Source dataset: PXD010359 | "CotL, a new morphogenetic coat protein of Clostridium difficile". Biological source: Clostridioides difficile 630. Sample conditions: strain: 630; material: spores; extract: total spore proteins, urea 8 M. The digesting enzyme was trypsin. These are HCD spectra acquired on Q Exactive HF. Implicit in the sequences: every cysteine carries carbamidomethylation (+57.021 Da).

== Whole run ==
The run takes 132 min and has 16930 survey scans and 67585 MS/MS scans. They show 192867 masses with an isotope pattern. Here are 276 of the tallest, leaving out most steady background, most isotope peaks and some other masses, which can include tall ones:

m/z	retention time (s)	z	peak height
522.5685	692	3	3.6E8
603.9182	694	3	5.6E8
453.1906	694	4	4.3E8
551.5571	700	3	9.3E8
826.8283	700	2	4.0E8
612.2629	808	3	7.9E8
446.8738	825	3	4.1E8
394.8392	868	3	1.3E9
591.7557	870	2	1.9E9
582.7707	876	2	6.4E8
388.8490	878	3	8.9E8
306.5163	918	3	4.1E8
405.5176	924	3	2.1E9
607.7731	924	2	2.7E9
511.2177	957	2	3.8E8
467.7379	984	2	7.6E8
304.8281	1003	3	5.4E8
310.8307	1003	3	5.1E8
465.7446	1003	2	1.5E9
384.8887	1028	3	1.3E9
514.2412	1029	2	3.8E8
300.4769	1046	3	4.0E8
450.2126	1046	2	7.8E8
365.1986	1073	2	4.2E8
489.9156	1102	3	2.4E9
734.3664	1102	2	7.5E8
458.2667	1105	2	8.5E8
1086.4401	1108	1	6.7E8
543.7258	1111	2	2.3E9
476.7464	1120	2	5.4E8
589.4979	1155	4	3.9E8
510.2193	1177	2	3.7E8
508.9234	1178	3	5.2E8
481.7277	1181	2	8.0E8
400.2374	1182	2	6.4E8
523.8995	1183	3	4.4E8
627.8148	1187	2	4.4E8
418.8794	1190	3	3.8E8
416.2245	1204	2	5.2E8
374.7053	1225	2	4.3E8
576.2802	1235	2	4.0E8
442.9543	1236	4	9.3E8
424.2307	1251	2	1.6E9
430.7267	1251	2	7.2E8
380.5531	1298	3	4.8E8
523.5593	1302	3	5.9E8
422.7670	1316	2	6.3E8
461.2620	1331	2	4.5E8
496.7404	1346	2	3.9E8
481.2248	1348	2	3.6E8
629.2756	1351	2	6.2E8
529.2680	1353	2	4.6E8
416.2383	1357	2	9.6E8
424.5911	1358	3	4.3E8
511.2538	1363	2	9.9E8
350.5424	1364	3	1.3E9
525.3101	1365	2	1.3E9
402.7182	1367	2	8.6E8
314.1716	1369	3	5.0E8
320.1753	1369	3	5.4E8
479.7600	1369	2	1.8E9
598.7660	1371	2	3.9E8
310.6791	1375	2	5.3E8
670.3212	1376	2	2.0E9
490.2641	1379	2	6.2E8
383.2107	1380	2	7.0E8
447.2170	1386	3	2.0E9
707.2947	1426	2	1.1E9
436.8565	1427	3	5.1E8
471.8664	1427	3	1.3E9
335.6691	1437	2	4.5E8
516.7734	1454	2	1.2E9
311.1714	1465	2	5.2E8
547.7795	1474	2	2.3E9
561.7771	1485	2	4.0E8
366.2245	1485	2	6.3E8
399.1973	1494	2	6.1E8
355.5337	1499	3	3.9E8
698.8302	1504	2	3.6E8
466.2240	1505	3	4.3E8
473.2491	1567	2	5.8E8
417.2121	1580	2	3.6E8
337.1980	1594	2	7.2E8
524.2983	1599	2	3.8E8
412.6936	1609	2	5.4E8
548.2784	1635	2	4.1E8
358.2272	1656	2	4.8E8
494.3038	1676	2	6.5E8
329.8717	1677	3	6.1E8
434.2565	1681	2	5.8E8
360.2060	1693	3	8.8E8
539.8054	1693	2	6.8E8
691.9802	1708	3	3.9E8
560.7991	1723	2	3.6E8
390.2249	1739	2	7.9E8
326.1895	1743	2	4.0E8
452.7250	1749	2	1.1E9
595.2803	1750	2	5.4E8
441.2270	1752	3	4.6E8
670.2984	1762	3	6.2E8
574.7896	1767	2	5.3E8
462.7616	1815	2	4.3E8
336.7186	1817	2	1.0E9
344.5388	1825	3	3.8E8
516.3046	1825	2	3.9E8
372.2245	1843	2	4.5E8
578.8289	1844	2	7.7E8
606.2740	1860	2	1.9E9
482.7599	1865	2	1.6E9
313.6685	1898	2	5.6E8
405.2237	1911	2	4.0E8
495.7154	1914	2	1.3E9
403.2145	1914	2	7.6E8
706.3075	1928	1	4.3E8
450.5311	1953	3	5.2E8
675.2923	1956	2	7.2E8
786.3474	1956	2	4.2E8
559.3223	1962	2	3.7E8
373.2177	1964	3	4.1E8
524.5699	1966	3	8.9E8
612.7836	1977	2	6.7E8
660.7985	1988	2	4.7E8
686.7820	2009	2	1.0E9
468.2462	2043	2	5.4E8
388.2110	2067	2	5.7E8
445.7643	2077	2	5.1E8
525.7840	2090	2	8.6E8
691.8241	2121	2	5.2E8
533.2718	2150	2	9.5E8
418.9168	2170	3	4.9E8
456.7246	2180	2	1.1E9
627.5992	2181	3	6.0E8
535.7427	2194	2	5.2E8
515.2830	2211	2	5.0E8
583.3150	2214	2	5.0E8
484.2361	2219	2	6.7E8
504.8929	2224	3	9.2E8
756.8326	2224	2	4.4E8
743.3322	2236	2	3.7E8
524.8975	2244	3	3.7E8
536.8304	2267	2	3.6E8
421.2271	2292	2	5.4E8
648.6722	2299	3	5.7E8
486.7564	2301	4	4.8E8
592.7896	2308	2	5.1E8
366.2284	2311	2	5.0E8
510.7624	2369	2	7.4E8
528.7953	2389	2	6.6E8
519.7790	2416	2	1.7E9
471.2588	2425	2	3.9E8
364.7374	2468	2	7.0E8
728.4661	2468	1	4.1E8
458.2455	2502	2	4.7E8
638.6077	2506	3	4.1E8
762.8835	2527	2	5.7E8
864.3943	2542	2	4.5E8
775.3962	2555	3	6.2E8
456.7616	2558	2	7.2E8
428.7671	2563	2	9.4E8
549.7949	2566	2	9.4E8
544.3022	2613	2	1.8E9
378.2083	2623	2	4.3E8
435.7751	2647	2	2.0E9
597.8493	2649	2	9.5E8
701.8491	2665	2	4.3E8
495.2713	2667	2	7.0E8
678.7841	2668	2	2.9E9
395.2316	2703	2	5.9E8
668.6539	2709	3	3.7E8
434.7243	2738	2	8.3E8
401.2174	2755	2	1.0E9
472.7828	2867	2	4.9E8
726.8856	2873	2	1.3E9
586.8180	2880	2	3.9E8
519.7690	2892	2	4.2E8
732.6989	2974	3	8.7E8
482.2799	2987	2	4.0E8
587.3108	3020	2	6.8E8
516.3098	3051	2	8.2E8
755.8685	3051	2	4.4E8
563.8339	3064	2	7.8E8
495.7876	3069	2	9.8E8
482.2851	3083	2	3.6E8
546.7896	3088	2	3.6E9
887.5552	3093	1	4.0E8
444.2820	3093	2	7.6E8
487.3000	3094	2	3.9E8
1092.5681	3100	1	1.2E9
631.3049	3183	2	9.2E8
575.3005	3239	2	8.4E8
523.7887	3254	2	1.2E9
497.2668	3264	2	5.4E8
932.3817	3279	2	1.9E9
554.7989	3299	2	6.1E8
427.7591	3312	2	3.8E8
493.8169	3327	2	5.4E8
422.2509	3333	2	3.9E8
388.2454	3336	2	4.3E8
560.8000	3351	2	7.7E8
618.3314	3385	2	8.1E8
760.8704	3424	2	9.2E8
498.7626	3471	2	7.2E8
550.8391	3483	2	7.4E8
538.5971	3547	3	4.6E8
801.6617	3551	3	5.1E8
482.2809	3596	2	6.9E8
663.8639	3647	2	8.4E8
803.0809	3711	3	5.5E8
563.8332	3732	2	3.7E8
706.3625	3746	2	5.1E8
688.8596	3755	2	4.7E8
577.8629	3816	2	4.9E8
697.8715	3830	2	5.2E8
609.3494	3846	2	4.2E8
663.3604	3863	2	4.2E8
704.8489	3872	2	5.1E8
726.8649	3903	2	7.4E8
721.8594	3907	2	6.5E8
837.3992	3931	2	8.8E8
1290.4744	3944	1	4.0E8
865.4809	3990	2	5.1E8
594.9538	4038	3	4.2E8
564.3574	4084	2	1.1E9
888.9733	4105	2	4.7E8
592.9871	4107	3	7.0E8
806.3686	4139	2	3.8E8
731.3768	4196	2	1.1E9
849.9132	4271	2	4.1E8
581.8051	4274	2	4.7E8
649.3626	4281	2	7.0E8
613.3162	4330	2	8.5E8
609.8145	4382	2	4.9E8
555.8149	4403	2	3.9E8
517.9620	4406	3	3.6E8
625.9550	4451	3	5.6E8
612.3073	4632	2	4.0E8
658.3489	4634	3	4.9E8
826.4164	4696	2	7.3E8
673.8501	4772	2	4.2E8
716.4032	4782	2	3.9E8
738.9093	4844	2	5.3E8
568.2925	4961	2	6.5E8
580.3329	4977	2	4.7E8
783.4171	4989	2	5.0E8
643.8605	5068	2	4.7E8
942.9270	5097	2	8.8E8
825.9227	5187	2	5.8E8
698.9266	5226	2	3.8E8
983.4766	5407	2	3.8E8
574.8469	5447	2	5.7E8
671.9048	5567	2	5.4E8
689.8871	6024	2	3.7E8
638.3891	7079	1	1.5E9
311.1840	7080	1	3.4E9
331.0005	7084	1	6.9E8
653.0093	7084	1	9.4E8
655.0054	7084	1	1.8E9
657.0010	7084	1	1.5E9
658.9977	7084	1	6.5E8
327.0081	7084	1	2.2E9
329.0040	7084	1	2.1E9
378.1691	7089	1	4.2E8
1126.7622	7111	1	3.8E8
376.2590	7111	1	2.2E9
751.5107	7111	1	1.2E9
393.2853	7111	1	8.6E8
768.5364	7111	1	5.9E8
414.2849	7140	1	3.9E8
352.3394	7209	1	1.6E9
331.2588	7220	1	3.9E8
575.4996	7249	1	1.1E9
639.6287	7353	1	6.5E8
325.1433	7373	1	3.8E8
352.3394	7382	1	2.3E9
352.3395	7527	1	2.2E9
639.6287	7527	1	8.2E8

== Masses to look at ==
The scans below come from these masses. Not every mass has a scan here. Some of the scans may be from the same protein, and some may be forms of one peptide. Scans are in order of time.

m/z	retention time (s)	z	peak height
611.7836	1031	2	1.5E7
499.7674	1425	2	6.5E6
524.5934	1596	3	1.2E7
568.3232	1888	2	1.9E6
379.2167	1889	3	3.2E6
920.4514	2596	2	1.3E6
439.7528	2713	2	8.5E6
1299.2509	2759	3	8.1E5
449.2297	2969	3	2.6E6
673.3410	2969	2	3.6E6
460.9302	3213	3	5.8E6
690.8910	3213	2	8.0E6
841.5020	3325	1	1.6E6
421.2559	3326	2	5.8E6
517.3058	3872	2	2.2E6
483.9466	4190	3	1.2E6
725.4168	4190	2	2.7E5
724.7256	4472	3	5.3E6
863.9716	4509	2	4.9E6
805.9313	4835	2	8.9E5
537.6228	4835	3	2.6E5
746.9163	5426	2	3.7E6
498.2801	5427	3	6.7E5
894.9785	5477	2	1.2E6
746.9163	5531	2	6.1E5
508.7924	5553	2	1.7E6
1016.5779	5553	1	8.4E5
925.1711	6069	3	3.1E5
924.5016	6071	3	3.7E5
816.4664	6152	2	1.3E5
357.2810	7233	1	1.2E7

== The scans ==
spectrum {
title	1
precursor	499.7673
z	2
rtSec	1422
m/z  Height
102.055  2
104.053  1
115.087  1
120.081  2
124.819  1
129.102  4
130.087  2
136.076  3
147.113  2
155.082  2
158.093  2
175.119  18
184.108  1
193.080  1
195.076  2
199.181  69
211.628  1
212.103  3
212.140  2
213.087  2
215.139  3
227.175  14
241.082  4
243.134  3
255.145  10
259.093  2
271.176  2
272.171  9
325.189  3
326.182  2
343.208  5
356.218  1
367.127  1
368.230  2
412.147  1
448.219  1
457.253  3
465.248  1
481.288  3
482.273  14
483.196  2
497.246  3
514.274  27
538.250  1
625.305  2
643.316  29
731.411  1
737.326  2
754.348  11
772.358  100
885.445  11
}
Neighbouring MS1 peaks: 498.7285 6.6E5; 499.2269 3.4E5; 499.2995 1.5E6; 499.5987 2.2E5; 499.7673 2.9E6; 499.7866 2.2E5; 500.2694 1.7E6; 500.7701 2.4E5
Top candidate: LIEEGNAPR (confidence 99%)
From: Methionyl-tRNA formyltransferase (fmt, Q182S2)
Annotation: E immonium at 102.055, y1-17 at 158.093, y1 at 175.119, a2 at 199.181, internal-IE-28 at 215.139, b2 at 227.175, internal-EE-18 at 241.082, internal-IE at 243.134, y2-17 at 255.145, internal-EE at 259.093, y2 at 272.171, y3-17 at 326.182, y3 at 343.208, b3 at 356.218, y4 at 457.253, y5-17 at 497.246, y5 at 514.274, y6-18 at 625.305, y6 at 643.316, y7-18 at 754.348, y7 at 772.358, y8 at 885.445

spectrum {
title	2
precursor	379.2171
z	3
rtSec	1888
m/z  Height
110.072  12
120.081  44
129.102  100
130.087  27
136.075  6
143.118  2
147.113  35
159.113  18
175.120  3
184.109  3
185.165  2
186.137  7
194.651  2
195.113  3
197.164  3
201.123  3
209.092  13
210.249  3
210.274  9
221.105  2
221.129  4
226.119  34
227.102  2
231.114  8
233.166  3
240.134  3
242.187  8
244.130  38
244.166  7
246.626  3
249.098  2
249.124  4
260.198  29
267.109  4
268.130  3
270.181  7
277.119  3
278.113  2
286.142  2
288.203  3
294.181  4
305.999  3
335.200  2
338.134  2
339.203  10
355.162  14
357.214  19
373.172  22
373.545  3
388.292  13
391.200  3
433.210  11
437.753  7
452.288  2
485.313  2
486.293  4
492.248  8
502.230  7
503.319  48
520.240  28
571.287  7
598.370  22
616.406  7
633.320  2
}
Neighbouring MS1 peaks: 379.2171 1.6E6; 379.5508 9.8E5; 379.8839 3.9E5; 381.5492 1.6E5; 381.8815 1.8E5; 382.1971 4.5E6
Top candidate: DKEFIDKIK (confidence 99%)
From: Methionyl-tRNA formyltransferase (fmt, Q182S2)
Annotation: F immonium at 120.081, y1-18 at 129.102, y1-17 at 130.087, y1 at 147.113, y3-17^2 at 186.137, y3^2 at 194.651, b2-18 at 226.119, b2-17 at 227.102, y2-18 at 242.187, b2 at 244.130, internal-EF-28 at 249.124, y2 at 260.198, internal-EF at 277.119, b3-18 at 355.162, internal-IDK at 357.214, b3 at 373.172, prec-17^3 at 373.545, y3 at 388.292, y7-18^2 at 437.753, y4-18 at 485.313, y4-17 at 486.293, a4 at 492.248, b4-18 at 502.230, y4 at 503.319, b4 at 520.240, y5 at 616.406, b5 at 633.320

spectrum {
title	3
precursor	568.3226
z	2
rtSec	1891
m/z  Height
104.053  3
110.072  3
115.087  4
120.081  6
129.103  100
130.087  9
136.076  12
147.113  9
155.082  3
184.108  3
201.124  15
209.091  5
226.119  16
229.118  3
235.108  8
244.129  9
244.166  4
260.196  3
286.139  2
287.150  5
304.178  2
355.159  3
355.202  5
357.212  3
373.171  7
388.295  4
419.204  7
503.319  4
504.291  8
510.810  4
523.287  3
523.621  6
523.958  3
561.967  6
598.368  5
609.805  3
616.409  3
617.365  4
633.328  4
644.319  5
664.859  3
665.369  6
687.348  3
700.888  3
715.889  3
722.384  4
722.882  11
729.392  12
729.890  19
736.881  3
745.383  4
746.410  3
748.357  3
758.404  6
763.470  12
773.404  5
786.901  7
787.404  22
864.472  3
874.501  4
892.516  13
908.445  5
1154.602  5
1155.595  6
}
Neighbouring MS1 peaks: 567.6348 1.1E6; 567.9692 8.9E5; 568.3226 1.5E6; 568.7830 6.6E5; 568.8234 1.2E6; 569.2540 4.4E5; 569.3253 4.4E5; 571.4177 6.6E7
The same neutral mass as scan 2, at another charge and at about the same time. Recurring here: that scan's b2, b3, b5, y1, y2, y3, y4 and y5.
Top candidate: DKEFIDKIK (confidence 99%)
From: Methionyl-tRNA formyltransferase (fmt, Q182S2)
Annotation: F immonium at 120.081, y1-18 at 129.103, y1-17 at 130.087, y1 at 147.113, b2-18 at 226.119, b2 at 244.129, y2 at 260.196, b3-18 at 355.159, internal-IDK at 357.212, b3 at 373.171, y3 at 388.295, y4 at 503.319, y8^2 at 510.810, y5 at 616.409, b5 at 633.328, b6 at 748.357, y6 at 763.470, y7-18 at 874.501, y7 at 892.516

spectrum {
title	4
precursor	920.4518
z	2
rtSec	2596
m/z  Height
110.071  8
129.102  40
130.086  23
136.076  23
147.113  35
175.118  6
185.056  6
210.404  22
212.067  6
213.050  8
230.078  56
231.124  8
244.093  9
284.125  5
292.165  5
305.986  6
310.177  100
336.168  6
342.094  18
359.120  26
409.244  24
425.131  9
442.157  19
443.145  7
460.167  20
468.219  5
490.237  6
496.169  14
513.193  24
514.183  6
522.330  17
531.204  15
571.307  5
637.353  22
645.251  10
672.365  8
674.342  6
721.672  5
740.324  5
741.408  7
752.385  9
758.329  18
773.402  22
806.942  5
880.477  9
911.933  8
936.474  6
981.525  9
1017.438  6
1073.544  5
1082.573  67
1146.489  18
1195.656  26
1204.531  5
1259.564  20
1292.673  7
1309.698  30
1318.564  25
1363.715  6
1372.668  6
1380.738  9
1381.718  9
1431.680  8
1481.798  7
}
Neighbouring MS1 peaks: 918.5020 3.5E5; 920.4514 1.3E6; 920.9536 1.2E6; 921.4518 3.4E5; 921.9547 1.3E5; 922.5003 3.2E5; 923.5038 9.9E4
Top candidate: DNETANITTKDDIVYK (confidence 99%)
From: histidine kinase (CD630_26370, Q182X0)
Annotation: y1-18 at 129.102, y1-17 at 130.086, Y immonium at 136.076, y1 at 147.113, b2-18 at 212.067, b2-17 at 213.050, b2 at 230.078, internal-NE at 244.093, y2-18 at 292.165, y2 at 310.177, b3-17 at 342.094, b3 at 359.120, y3 at 409.244, b4-18 at 442.157, b4-17 at 443.145, b4 at 460.167, b5-18 at 513.193, b5-17 at 514.183, y4 at 522.330, b5 at 531.204, y5 at 637.353, b6 at 645.251, b7-18 at 740.324, y6 at 752.385, b7 at 758.329, y7 at 880.477, prec-17^2 at 911.933, y8 at 981.525, y9 at 1082.573, y10 at 1195.656, y11-17 at 1292.673, y11 at 1309.698, b12 at 1318.564, y12-17 at 1363.715, y12 at 1380.738, y13 at 1481.798

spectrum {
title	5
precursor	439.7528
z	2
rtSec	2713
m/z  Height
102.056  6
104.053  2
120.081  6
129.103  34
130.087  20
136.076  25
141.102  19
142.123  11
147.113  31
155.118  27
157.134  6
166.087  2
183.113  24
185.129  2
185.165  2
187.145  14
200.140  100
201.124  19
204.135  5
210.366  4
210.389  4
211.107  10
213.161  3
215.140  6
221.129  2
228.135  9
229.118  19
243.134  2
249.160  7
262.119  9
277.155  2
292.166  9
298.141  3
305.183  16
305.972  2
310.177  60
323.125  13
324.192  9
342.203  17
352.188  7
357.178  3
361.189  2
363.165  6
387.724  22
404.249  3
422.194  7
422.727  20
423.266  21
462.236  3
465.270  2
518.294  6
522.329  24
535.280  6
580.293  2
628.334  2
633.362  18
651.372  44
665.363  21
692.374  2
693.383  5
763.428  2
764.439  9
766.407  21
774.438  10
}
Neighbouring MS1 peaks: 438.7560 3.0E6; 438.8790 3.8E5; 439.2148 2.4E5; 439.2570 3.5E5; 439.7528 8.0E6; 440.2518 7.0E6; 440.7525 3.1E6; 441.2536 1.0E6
Top candidate: NIEVLYK (confidence 85%)
From: histidine kinase (CD630_26370, Q182X0)
Annotation: E immonium at 102.056, y1-18 at 129.103, y1-17 at 130.087, Y immonium at 136.076, y1 at 147.113, internal-VL-28 at 185.165, a2 at 200.140, internal-EV-28 at 201.124, b2-17 at 211.107, internal-VL at 213.161, b2 at 228.135, internal-EV at 229.118, internal-IE at 243.134, internal-LY-28 at 249.160, internal-LY at 277.155, y2-18 at 292.166, y2 at 310.177, internal-IEV-18 at 324.192, internal-IEV at 342.203, b3 at 357.178, y3 at 423.266, y4 at 522.329, y5-18 at 633.362, y5 at 651.372
Probable second peptide in the scan: ITFNVTGK, charge 2, m/z 440.25; its peaks: y2 at 204.135, b2 at 215.140, y3 at 305.183, y4 at 404.249, y5 at 518.294, y6 at 665.363, y7 at 766.407

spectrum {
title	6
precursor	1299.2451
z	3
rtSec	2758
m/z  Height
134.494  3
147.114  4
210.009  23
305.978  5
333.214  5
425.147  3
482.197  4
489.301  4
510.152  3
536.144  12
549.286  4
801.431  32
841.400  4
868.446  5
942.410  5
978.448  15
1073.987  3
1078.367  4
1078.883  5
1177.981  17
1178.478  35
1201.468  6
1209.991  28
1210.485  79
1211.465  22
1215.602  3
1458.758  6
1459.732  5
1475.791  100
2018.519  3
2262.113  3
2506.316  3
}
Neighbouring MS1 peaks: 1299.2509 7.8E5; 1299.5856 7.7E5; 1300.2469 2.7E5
Top candidate: no peptide assigned

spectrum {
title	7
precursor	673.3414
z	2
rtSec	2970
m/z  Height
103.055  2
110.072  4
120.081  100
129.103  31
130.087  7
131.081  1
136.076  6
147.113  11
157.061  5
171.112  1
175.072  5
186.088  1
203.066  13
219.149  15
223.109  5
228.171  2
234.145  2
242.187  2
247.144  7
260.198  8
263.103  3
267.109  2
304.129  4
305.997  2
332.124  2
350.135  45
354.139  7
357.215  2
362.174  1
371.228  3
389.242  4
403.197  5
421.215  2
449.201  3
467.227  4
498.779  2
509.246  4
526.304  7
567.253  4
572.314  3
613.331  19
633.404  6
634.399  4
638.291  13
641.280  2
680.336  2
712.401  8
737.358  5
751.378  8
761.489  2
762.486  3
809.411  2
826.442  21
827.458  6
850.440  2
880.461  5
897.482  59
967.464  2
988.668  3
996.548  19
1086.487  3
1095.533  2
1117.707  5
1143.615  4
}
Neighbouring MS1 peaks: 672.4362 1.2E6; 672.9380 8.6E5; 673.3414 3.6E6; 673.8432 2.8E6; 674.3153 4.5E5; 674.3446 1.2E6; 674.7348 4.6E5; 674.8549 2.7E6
Top candidate: SDFVANVSHELK (confidence 99%)
From: histidine kinase (CD630_26370, Q182X0)
Annotation: H immonium at 110.072, F immonium at 120.081, y1-18 at 129.103, y1-17 at 130.087, y1 at 147.113, internal-VA at 171.112, a2 at 175.072, internal-AN at 186.088, b2 at 203.066, internal-FV-28 at 219.149, y2-18 at 242.187, internal-FV at 247.144, y2 at 260.198, internal-DF at 263.103, internal-HE at 267.109, b3-18 at 332.124, b3 at 350.135, internal-SHE at 354.139, internal-DFV at 362.174, y3-18 at 371.228, y3 at 389.242, b4 at 449.201, internal-SHEL at 467.227, y9^2 at 498.779, y4 at 526.304, y10^2 at 572.314, y5 at 613.331, y6 at 712.401, y7-17 at 809.411, y7 at 826.442, y8-17 at 880.461, y8 at 897.482, y9 at 996.548, b10 at 1086.487, y10 at 1143.615

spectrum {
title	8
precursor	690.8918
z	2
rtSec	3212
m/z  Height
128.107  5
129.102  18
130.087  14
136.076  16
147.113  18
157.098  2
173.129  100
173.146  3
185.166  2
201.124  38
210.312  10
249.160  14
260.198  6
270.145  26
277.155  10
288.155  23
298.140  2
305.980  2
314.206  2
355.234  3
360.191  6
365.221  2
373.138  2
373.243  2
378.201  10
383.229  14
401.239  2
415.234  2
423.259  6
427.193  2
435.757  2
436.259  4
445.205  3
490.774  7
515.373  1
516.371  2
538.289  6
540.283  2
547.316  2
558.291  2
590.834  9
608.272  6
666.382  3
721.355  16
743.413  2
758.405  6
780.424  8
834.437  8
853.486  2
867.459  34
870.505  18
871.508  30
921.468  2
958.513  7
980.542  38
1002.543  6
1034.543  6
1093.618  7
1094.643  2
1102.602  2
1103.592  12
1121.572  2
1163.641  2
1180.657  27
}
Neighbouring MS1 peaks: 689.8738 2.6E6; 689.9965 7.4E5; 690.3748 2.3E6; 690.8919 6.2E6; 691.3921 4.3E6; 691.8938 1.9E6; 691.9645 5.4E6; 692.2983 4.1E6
Top candidate: SISILSNKDYIK (confidence 99%)
From: histidine kinase (CD630_26370, Q182X0)
Annotation: y1-18 at 129.102, y1-17 at 130.087, Y immonium at 136.076, y1 at 147.113, a2 at 173.129, b2 at 201.124, internal-YI-28 at 249.160, y2 at 260.198, b3-18 at 270.145, internal-YI at 277.155, b3 at 288.155, internal-ISI at 314.206, a4 at 373.243, b4-18 at 383.229, b4 at 401.239, y3 at 423.259, internal-SNKD at 445.205, y8^2 at 490.774, y4 at 538.289, y9^2 at 547.316, y10^2 at 590.834, y5 at 666.382, y6 at 780.424, y7 at 867.459, b9 at 958.513, y8 at 980.542, y9 at 1093.618, b10 at 1121.572, y10-17 at 1163.641, y10 at 1180.657

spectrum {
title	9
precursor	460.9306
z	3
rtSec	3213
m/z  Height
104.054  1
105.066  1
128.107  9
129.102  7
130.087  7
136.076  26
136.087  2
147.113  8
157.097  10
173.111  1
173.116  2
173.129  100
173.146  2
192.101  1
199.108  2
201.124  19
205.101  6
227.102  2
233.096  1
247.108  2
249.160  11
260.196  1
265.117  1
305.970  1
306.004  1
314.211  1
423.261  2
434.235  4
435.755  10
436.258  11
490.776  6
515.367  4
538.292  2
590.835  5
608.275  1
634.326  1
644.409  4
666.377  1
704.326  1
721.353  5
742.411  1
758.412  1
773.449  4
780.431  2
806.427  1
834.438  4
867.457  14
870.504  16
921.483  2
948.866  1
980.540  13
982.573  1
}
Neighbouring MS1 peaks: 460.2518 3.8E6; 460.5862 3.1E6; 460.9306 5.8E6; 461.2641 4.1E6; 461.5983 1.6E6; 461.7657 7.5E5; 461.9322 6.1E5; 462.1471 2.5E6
The same neutral mass as scan 8, in a different charge state and at about the same time. The peaks in common include scan 8's y3, y4, y5, y6, y7, y8, y8^2 and y10^2.
Top candidate: SISILSNKDYIK (confidence 99%)
From: histidine kinase (CD630_26370, Q182X0)
Annotation: y1-18 at 129.102, y1-17 at 130.087, Y immonium at 136.076, y1 at 147.113, a2 at 173.129, b2 at 201.124, y2 at 260.196, y3 at 423.261, y7^2 at 434.235, y8^2 at 490.776, y4 at 538.292, y10^2 at 590.835, y5 at 666.377, y6 at 780.431, y7 at 867.457, y8 at 980.540
Probable second peptide in the scan: LYTMPEEIRVK, charge 3, m/z 460.25; its peaks: y4 at 515.367, y5 at 644.409, y6 at 773.449, y7 at 870.504

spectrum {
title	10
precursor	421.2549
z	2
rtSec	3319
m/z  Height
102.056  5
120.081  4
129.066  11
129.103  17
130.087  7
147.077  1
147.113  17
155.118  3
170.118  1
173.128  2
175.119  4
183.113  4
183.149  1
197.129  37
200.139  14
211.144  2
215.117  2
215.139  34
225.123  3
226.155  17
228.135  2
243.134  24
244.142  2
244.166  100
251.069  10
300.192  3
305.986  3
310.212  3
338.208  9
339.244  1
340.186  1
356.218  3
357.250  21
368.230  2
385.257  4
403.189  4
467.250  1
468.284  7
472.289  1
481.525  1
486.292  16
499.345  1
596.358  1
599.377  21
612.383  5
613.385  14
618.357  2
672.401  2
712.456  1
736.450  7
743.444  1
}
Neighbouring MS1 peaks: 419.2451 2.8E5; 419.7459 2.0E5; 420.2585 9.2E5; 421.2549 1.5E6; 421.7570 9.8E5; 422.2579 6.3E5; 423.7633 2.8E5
Top candidate: EILEIPK (confidence 95%)
From: Methionyl-tRNA formyltransferase (fmt, Q182S2)
Annotation: a1 at 102.056, y1-18 at 129.103, y1-17 at 130.087, y1 at 147.113, internal-IP-28 at 183.149, internal-IP at 211.144, a2 at 215.139, b2-18 at 225.123, y2-18 at 226.155, b2 at 243.134, y2 at 244.166, y5^2 at 300.192, b3-18 at 338.208, internal-EIP at 340.186, b3 at 356.218, y3 at 357.250, b4-18 at 467.250, y4-18 at 468.284, y4 at 486.292, y5 at 599.377, y6 at 712.456

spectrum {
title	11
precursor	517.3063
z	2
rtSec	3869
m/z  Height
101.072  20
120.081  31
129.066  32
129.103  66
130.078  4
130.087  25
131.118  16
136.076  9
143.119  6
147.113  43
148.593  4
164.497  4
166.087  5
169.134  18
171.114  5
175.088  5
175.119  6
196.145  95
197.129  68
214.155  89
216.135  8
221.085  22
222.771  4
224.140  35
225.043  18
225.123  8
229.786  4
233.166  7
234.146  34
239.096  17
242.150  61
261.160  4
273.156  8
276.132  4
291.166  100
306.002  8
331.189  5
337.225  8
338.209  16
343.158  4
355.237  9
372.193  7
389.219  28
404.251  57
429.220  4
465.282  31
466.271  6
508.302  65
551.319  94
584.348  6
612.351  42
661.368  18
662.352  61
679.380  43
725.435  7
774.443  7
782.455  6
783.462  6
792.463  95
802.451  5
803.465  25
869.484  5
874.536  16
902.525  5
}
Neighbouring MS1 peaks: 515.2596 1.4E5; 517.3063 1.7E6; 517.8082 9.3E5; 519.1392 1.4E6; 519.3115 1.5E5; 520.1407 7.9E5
Top candidate: QILQFIGSK (confidence 99%)
From: histidine kinase (CD630_26370, Q182X0)
Annotation: a1 at 101.072, F immonium at 120.081, y1-18 at 129.103, y1-17 at 130.087, internal-IG-28 at 143.119, y1 at 147.113, internal-IG at 171.114, a2 at 214.155, y2-18 at 216.135, b2-18 at 224.140, b2-17 at 225.123, internal-FI-28 at 233.166, y2 at 234.146, b2 at 242.150, internal-FI at 261.160, y3-18 at 273.156, y3 at 291.166, y6-18^2 at 331.189, b3-18 at 337.225, b3-17 at 338.209, b3 at 355.237, internal-LQF at 389.219, y4 at 404.251, b4-18 at 465.282, b4-17 at 466.271, prec-18^2 at 508.302, y5 at 551.319, b5-18 at 612.351, y6-18 at 661.368, y6-17 at 662.352, y6 at 679.380, b6-18 at 725.435, b7-18 at 782.455, y7 at 792.463, b8-18 at 869.484

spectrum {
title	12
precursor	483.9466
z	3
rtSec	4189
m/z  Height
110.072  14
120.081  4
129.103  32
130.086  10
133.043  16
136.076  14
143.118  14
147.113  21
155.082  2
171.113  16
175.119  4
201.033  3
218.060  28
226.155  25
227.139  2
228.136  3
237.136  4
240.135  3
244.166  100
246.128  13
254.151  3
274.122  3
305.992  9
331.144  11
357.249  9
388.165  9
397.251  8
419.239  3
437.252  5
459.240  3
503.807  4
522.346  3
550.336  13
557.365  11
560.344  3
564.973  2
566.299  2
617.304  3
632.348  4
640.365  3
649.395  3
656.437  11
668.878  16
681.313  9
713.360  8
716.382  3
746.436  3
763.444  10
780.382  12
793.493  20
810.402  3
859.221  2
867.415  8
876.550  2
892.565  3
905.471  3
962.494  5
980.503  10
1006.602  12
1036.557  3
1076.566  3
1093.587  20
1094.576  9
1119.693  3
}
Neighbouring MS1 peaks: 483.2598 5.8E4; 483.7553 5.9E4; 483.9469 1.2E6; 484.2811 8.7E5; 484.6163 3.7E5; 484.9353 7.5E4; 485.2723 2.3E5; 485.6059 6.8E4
Top candidate: LGCINVHVSLLPK (confidence 99%)
From: Methionyl-tRNA formyltransferase (fmt, Q182S2)
Annotation: H immonium at 110.072, y1-18 at 129.103, y1-17 at 130.086, C(cam) immonium at 133.043, a2 at 143.118, y1 at 147.113, b2 at 171.113, internal-GC at 218.060, y2-18 at 226.155, y2-17 at 227.139, internal-IN at 228.136, internal-VH at 237.136, y2 at 244.166, internal-CI-28 at 246.128, internal-CI at 274.122, b3 at 331.144, y3 at 357.249, internal-CIN at 388.165, y7^2 at 397.251, internal-HVSL at 437.252, y9^2 at 503.807, y5 at 557.365, y10^2 at 560.344, y11^2 at 640.365, y6 at 656.437, y12^2 at 668.878, y7 at 793.493, y8 at 892.565, b9-18 at 962.494, b9 at 980.503, y9 at 1006.602, b10-17 at 1076.566, b10 at 1093.587, y10 at 1119.693

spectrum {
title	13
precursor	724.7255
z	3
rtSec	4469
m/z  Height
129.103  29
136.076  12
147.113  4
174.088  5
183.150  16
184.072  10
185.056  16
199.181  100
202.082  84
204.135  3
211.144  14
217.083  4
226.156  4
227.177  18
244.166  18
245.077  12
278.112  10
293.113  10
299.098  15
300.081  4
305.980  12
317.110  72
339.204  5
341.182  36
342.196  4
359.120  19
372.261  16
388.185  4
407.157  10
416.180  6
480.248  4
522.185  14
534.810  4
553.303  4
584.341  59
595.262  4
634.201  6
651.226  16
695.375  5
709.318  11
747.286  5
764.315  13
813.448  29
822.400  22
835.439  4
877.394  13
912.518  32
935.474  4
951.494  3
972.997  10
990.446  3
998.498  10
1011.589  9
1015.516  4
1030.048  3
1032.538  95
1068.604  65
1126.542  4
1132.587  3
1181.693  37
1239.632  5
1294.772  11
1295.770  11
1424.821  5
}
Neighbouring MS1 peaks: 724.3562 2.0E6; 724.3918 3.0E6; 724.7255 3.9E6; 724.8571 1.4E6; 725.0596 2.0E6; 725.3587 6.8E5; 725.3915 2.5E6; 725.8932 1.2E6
Top candidate: IIDENYEILGVVTQPDKPK with an M+1 precursor (confidence 99%)
From: Methionyl-tRNA formyltransferase (fmt, Q182S2)
Annotation: y1-18 at 129.103, Y immonium at 136.076, y1 at 147.113, a2 at 199.181, internal-DE-28 at 217.083, y2-18 at 226.156, b2 at 227.177, y2 at 244.166, internal-DE at 245.077, internal-NY at 278.112, internal-YE at 293.113, internal-PDK at 341.182, internal-DEN at 359.120, y3 at 372.261, internal-ENY at 407.157, internal-DENY at 522.185, y10^2 at 534.810, y5 at 584.341, y6-17 at 695.375, y7 at 813.448, b7 at 877.394, y8 at 912.518, y17^2 at 972.997, y9 at 1011.589, y10 at 1068.604, y11 at 1181.693, y12 at 1294.772, y12 iso1 at 1295.770

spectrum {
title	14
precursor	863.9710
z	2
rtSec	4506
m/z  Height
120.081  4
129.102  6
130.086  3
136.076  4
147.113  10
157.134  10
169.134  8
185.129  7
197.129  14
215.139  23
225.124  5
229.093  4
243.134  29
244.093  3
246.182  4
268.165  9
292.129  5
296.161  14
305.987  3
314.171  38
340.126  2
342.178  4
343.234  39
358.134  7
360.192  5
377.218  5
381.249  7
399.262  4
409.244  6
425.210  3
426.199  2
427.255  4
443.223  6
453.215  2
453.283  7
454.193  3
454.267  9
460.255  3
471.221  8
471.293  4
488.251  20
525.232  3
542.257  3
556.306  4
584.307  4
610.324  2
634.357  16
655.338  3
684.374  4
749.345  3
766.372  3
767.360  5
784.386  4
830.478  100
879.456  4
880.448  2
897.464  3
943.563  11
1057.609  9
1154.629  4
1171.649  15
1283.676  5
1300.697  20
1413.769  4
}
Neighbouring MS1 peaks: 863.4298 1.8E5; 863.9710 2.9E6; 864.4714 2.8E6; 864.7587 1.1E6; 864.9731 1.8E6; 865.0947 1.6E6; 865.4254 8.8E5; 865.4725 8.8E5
Top candidate: ELAIENNIPVYQPVK (confidence 99%)
From: Methionyl-tRNA formyltransferase (fmt, Q182S2)
Annotation: y1-18 at 129.102, y1-17 at 130.086, Y immonium at 136.076, y1 at 147.113, internal-LA-28 at 157.134, internal-PV-28 at 169.134, internal-LA at 185.129, internal-PV at 197.129, a2 at 215.139, b2-18 at 225.124, internal-NN at 229.093, b2 at 243.134, internal-EN at 244.093, y2 at 246.182, internal-YQ at 292.129, b3-18 at 296.161, b3 at 314.171, internal-ENN-18 at 340.126, internal-NNI at 342.178, y3 at 343.234, internal-ENN at 358.134, internal-PVY at 360.192, a4 at 399.262, b4-18 at 409.244, b4 at 427.255, y4-18 at 453.283, y4-17 at 454.267, internal-IENN at 471.221, y4 at 471.293, internal-PVYQ at 488.251, y5 at 634.357, internal-PVYQPV at 684.374, b7-18 at 766.372, b7-17 at 767.360, b7 at 784.386, y7 at 830.478, b8-18 at 879.456, b8-17 at 880.448, b8 at 897.464, y8 at 943.563, y9 at 1057.609, y10-17 at 1154.629, y10 at 1171.649, y11-17 at 1283.676, y11 at 1300.697, y12 at 1413.769

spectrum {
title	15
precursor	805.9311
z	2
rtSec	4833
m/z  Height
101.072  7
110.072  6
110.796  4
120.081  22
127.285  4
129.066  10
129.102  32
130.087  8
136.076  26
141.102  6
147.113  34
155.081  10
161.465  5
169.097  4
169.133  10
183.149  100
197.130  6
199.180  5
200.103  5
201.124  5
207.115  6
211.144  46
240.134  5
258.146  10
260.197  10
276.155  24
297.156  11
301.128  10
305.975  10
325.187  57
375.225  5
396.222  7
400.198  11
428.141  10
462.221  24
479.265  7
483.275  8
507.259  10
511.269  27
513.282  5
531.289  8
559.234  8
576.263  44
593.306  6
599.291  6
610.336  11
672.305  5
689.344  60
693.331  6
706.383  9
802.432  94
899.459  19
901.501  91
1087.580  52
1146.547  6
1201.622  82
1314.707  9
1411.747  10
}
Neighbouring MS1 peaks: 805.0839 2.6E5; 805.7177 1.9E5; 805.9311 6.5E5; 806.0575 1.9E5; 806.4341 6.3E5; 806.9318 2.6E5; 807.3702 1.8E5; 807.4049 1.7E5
Top candidate: GAAPINWVIINGEEK (confidence 99%)
From: Methionyl-tRNA formyltransferase (fmt, Q182S2)
Annotation: a2 at 101.072, b2 at 129.066, y1-18 at 129.102, y1-17 at 130.087, internal-AP-28 at 141.102, y1 at 147.113, internal-AP at 169.097, internal-PI-28 at 183.149, b3 at 200.103, internal-PI at 211.144, internal-AAP at 240.134, y2-18 at 258.146, y2 at 276.155, b4 at 297.156, internal-NW at 301.128, internal-PIN at 325.187, internal-APIN at 396.222, internal-NWV at 400.198, y4 at 462.221, b6-17 at 507.259, internal-PINW at 511.269, internal-INWV at 513.282, y5-17 at 559.234, y5 at 576.263, internal-PINWV at 610.336, y6 at 689.344, b7-17 at 693.331, y12^2 at 706.383, y7 at 802.432, y8 at 901.501, y9 at 1087.580, y10 at 1201.622, y11 at 1314.707, y12 at 1411.747

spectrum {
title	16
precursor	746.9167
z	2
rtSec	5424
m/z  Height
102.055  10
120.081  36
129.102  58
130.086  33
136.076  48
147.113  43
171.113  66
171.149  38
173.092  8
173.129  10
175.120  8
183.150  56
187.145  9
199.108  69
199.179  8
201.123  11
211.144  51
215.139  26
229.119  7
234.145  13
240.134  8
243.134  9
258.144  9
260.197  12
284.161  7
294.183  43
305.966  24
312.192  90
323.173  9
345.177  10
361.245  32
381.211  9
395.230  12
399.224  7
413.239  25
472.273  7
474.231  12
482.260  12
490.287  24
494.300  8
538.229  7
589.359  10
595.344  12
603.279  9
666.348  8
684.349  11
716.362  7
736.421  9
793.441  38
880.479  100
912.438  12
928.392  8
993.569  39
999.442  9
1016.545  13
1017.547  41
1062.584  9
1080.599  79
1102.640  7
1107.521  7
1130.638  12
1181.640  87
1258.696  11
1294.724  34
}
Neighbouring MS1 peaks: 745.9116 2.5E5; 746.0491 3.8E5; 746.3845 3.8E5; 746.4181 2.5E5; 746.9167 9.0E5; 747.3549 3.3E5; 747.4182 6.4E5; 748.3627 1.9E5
Top candidate: TPLTSISGFVETLK (confidence 99%)
From: histidine kinase (CD630_26370, Q182X0)
Annotation: E immonium at 102.055, F immonium at 120.081, y1-18 at 129.102, y1-17 at 130.086, y1 at 147.113, a2 at 171.113, internal-SI-28 at 173.129, internal-PL-28 at 183.150, internal-LT-28 at 187.145, b2 at 199.108, internal-SI at 201.123, internal-PL at 211.144, internal-LT at 215.139, internal-VE at 229.119, internal-ISG-18 at 240.134, internal-ISG at 258.144, y2 at 260.197, b3-18 at 294.183, b3 at 312.192, internal-SISG at 345.177, y3 at 361.245, b4-18 at 395.230, internal-PLTS at 399.224, b4 at 413.239, y4-18 at 472.273, b5-18 at 482.260, y4 at 490.287, y5 at 589.359, b6-18 at 595.344, y6 at 736.421, y7 at 793.441, y8 at 880.479, y9 at 993.569, y10-18 at 1062.584, y10 at 1080.599, y11 at 1181.640, y12 at 1294.724

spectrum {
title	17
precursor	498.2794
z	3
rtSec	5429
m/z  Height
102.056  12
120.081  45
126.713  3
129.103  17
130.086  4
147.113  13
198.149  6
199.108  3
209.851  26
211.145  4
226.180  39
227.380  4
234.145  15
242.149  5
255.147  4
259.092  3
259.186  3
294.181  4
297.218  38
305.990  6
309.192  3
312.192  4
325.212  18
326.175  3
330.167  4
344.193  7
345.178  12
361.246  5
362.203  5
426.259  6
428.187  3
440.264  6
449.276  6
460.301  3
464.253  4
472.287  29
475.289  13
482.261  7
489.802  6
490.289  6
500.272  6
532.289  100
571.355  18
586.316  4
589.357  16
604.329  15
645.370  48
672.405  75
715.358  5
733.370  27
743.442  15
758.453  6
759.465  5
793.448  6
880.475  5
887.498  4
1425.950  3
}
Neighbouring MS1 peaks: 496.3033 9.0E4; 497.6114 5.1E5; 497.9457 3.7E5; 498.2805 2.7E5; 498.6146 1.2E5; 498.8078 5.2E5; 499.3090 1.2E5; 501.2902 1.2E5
Same neutral mass as scan 16, in a different charge state and at about the same time. Recurring here: that scan's b2, b3, y1, y3, y4, y5, y7 and y8.
Top candidate: TPLTSISGFVETLK (confidence 99%)
From: histidine kinase (CD630_26370, Q182X0)
Annotation: E immonium at 102.056, F immonium at 120.081, y1-18 at 129.103, y1-17 at 130.086, y1 at 147.113, b2 at 199.108, b3-18 at 294.181, b3 at 312.192, internal-VET at 330.167, internal-SISG at 345.178, y3 at 361.246, b5-18 at 482.261, y4 at 490.289, b5 at 500.272, y10-17^2 at 532.289, y5 at 589.357, y7 at 793.448, y8 at 880.475
Probable second peptide in the scan: LRFDILEEIQSK, charge 3, m/z 497.61; its peaks: y2 at 234.145, y3 at 362.203, y4 at 475.289, y5 at 604.329, b5 at 645.370, y6 at 733.370, b6 at 758.453, b7 at 887.498

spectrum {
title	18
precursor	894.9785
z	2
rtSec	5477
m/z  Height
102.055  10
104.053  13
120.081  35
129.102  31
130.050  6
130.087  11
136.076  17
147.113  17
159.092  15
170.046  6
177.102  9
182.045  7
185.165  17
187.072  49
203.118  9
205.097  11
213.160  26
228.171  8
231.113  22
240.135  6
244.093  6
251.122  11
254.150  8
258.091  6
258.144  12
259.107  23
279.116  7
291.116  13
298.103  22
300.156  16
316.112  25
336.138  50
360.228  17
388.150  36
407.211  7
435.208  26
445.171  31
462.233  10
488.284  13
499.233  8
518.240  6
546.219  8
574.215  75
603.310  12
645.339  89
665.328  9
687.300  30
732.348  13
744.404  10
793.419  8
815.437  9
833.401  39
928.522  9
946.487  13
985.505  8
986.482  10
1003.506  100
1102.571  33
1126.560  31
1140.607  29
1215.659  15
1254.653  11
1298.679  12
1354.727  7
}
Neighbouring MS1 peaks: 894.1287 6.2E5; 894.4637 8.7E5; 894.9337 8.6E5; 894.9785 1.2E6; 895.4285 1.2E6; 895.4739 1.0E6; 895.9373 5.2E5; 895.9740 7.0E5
Top candidate: IVFMGTPDIAVPCLQK (confidence 90%)
From: Methionyl-tRNA formyltransferase (fmt, Q182S2)
Annotation: M immonium at 104.053, F immonium at 120.081, y1-18 at 129.102, y1-17 at 130.087, y1 at 147.113, a2 at 185.165, b2 at 213.160, y2-17 at 258.144, internal-DIA at 300.156, internal-FMG at 336.138, b3 at 360.228, internal-VFMG at 435.208, internal-PCLQ at 499.233, y5 at 645.339, y6 at 744.404, y7 at 815.437, y8 at 928.522, y10 at 1140.607, y12 at 1298.679

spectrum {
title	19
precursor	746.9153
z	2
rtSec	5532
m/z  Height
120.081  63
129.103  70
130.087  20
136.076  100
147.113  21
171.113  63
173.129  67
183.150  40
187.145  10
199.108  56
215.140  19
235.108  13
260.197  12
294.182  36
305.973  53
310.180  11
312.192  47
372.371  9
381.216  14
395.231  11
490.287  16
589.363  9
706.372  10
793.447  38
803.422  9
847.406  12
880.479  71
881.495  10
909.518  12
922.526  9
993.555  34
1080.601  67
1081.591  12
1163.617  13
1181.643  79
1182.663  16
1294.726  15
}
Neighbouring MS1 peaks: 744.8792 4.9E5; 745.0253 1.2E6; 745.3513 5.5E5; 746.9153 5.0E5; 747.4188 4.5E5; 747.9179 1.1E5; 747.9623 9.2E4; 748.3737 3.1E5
Same neutral mass as scan 17, at another charge, but 2 min later. Shared peaks include scan 17's b2, b3, y1, y4, y5, y7 and y8.
Top candidate: TPLTSISGFVETLK (confidence 99%)
From: histidine kinase (CD630_26370, Q182X0)
Annotation: F immonium at 120.081, y1-18 at 129.103, y1-17 at 130.087, y1 at 147.113, a2 at 171.113, internal-LT-28 at 187.145, b2 at 199.108, internal-LT at 215.140, y2 at 260.197, b3-18 at 294.182, b3 at 312.192, b4-18 at 395.231, y4 at 490.287, y5 at 589.363, y7 at 793.447, y8 at 880.479, y9 at 993.555, y10 at 1080.601, y11 at 1181.643, y12 at 1294.726

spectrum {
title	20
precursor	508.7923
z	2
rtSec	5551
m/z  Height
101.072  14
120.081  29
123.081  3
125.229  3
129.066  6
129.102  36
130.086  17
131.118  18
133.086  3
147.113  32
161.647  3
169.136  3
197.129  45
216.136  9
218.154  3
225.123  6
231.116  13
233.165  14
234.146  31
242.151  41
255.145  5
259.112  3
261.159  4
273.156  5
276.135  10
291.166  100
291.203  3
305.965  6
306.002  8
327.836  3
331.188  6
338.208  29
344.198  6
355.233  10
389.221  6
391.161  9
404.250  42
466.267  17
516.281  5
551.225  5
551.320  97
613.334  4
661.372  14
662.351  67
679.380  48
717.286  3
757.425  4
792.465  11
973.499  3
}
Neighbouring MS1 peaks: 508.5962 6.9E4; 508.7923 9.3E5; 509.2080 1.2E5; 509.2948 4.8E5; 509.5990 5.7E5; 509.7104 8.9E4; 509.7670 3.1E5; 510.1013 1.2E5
Compared with scan 11, the neutral mass is about 17.03 Da lighter. Shared peaks include that scan's y1, y2, y3, y4, y5, y6 and y7. Shifted by that mass: that scan's b2 to 225.123, b3 to 338.208.
Top candidate: (-17.03)-QILQFIGSK (confidence 99%)
From: histidine kinase (CD630_26370, Q182X0)
Annotation: Q immonium at 101.072, F immonium at 120.081, y1-18 at 129.102, y1-17 at 130.086, y1 at 147.113, a2 at 197.129, y2-18 at 216.136, b2 at 225.123, internal-FI-28 at 233.165, y2 at 234.146, internal-LQ at 242.151, internal-FI at 261.159, y3-18 at 273.156, internal-QF at 276.135, y3 at 291.166, y6-18^2 at 331.188, b3 at 338.208, internal-ILQ at 355.233, internal-LQF at 389.221, y4 at 404.250, b4 at 466.267, y5 at 551.320, b5 at 613.334, y6-18 at 661.372, y6-17 at 662.351, y6 at 679.380, y7 at 792.465

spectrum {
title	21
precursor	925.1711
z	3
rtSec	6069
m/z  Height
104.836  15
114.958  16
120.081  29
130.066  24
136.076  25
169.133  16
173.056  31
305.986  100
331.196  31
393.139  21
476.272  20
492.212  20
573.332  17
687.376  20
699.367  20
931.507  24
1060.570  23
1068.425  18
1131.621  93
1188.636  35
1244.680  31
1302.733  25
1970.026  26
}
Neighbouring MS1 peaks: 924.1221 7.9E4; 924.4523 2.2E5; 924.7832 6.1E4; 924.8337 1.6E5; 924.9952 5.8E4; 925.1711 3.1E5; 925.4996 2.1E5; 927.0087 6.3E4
Top candidate: VDPVYLQNTNNVIIGSIVNIEDITK with an M+2 precursor (confidence 55%)
From: histidine kinase (CD630_26370, Q182X0), if the peptide is right
Annotation: Y immonium at 136.076, y4 at 476.272, b6 at 687.376, y8 at 931.507, y10 at 1131.621, y11 at 1188.636

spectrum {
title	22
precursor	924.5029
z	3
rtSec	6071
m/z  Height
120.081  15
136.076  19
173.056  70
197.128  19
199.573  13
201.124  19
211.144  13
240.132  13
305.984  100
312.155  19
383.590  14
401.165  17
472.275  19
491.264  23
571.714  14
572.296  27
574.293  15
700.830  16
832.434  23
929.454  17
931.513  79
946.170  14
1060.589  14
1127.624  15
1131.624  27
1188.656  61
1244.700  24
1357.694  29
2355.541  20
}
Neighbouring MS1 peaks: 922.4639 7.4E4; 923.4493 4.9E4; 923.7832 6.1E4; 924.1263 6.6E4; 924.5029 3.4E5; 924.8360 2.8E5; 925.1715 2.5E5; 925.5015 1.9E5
Top candidate: VDPVYLQNTNNVIIGSIVNIEDITK (confidence 90%)
From: histidine kinase (CD630_26370, Q182X0)
Annotation: Y immonium at 136.076, b3 at 312.155, b5 at 574.293, y7 at 832.434, b8 at 929.454, y8 at 931.513, y10 at 1131.624, y11 at 1188.656, b12 at 1357.694

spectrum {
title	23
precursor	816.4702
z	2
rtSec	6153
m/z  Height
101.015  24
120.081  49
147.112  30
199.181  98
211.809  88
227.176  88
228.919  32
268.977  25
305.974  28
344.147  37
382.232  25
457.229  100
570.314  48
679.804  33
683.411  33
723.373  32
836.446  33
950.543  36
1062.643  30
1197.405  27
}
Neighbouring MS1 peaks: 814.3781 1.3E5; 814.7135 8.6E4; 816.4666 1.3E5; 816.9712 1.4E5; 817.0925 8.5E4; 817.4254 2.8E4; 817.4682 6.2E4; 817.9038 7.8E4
Top candidate: LIDDILLLSFVENK (confidence 85%)
From: histidine kinase (CD630_26370, Q182X0)
Annotation: F immonium at 120.081, y1 at 147.112, a2 at 199.181, b2 at 227.176, internal-IDD at 344.147, b4 at 457.229, b5 at 570.314, b6 at 683.411, y6 at 723.373, y7 at 836.446

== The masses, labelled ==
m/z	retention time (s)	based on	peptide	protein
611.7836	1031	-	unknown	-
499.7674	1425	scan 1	LIEEGNAPR	fmt
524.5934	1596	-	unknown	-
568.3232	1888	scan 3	DKEFIDKIK	fmt
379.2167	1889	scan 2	DKEFIDKIK	fmt
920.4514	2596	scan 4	DNETANITTKDDIVYK	histidine kinase (Q182X0)
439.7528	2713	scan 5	NIEVLYK	histidine kinase (Q182X0)
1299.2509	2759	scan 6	unknown	-
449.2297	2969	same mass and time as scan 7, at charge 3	SDFVANVSHELK	histidine kinase (Q182X0)
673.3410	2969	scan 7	SDFVANVSHELK	histidine kinase (Q182X0)
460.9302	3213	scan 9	SISILSNKDYIK	histidine kinase (Q182X0)
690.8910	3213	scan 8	SISILSNKDYIK	histidine kinase (Q182X0)
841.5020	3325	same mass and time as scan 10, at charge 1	EILEIPK	fmt
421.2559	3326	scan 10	EILEIPK	fmt
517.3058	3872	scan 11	QILQFIGSK	histidine kinase (Q182X0)
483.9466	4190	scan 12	LGCINVHVSLLPK	fmt
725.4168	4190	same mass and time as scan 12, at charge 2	LGCINVHVSLLPK	fmt
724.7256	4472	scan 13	IIDENYEILGVVTQPDKPK with an M+1 precursor	fmt
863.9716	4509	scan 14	ELAIENNIPVYQPVK	fmt
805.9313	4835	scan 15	GAAPINWVIINGEEK	fmt
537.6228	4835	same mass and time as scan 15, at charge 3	GAAPINWVIINGEEK	fmt
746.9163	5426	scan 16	TPLTSISGFVETLK	histidine kinase (Q182X0)
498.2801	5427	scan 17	TPLTSISGFVETLK	histidine kinase (Q182X0)
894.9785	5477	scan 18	IVFMGTPDIAVPCLQK	fmt
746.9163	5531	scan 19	TPLTSISGFVETLK	histidine kinase (Q182X0)
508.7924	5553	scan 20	(-17.03)-QILQFIGSK	histidine kinase (Q182X0)
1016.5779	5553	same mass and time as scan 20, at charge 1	(-17.03)-QILQFIGSK	histidine kinase (Q182X0)
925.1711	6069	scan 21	VDPVYLQNTNNVIIGSIVNIEDITK with an M+2 precursor (uncertain)	histidine kinase (Q182X0), if the peptide is right
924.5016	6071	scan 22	VDPVYLQNTNNVIIGSIVNIEDITK	histidine kinase (Q182X0)
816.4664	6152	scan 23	LIDDILLLSFVENK	histidine kinase (Q182X0)
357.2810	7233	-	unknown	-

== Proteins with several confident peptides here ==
- Scans 1, 2, 3, 10, 12, 13, 14, 15 and 18: 8 peptides of Methionyl-tRNA formyltransferase (fmt, Q182S2). These scans cover residues 3-37, 50-64, 67-75, 94-113, 116-130 and 182-190 of its 309 residues.
- Scans 4, 5, 7, 8, 9, 11, 16, 17, 19, 20, 22 and 23: 8 peptides of histidine kinase (CD630_26370, Q182X0). These scans cover residues 144-168, 171-195, 204-229, 256-269, 298-304 and 309-320 of its 429 residues. Scan 21 may belong here too.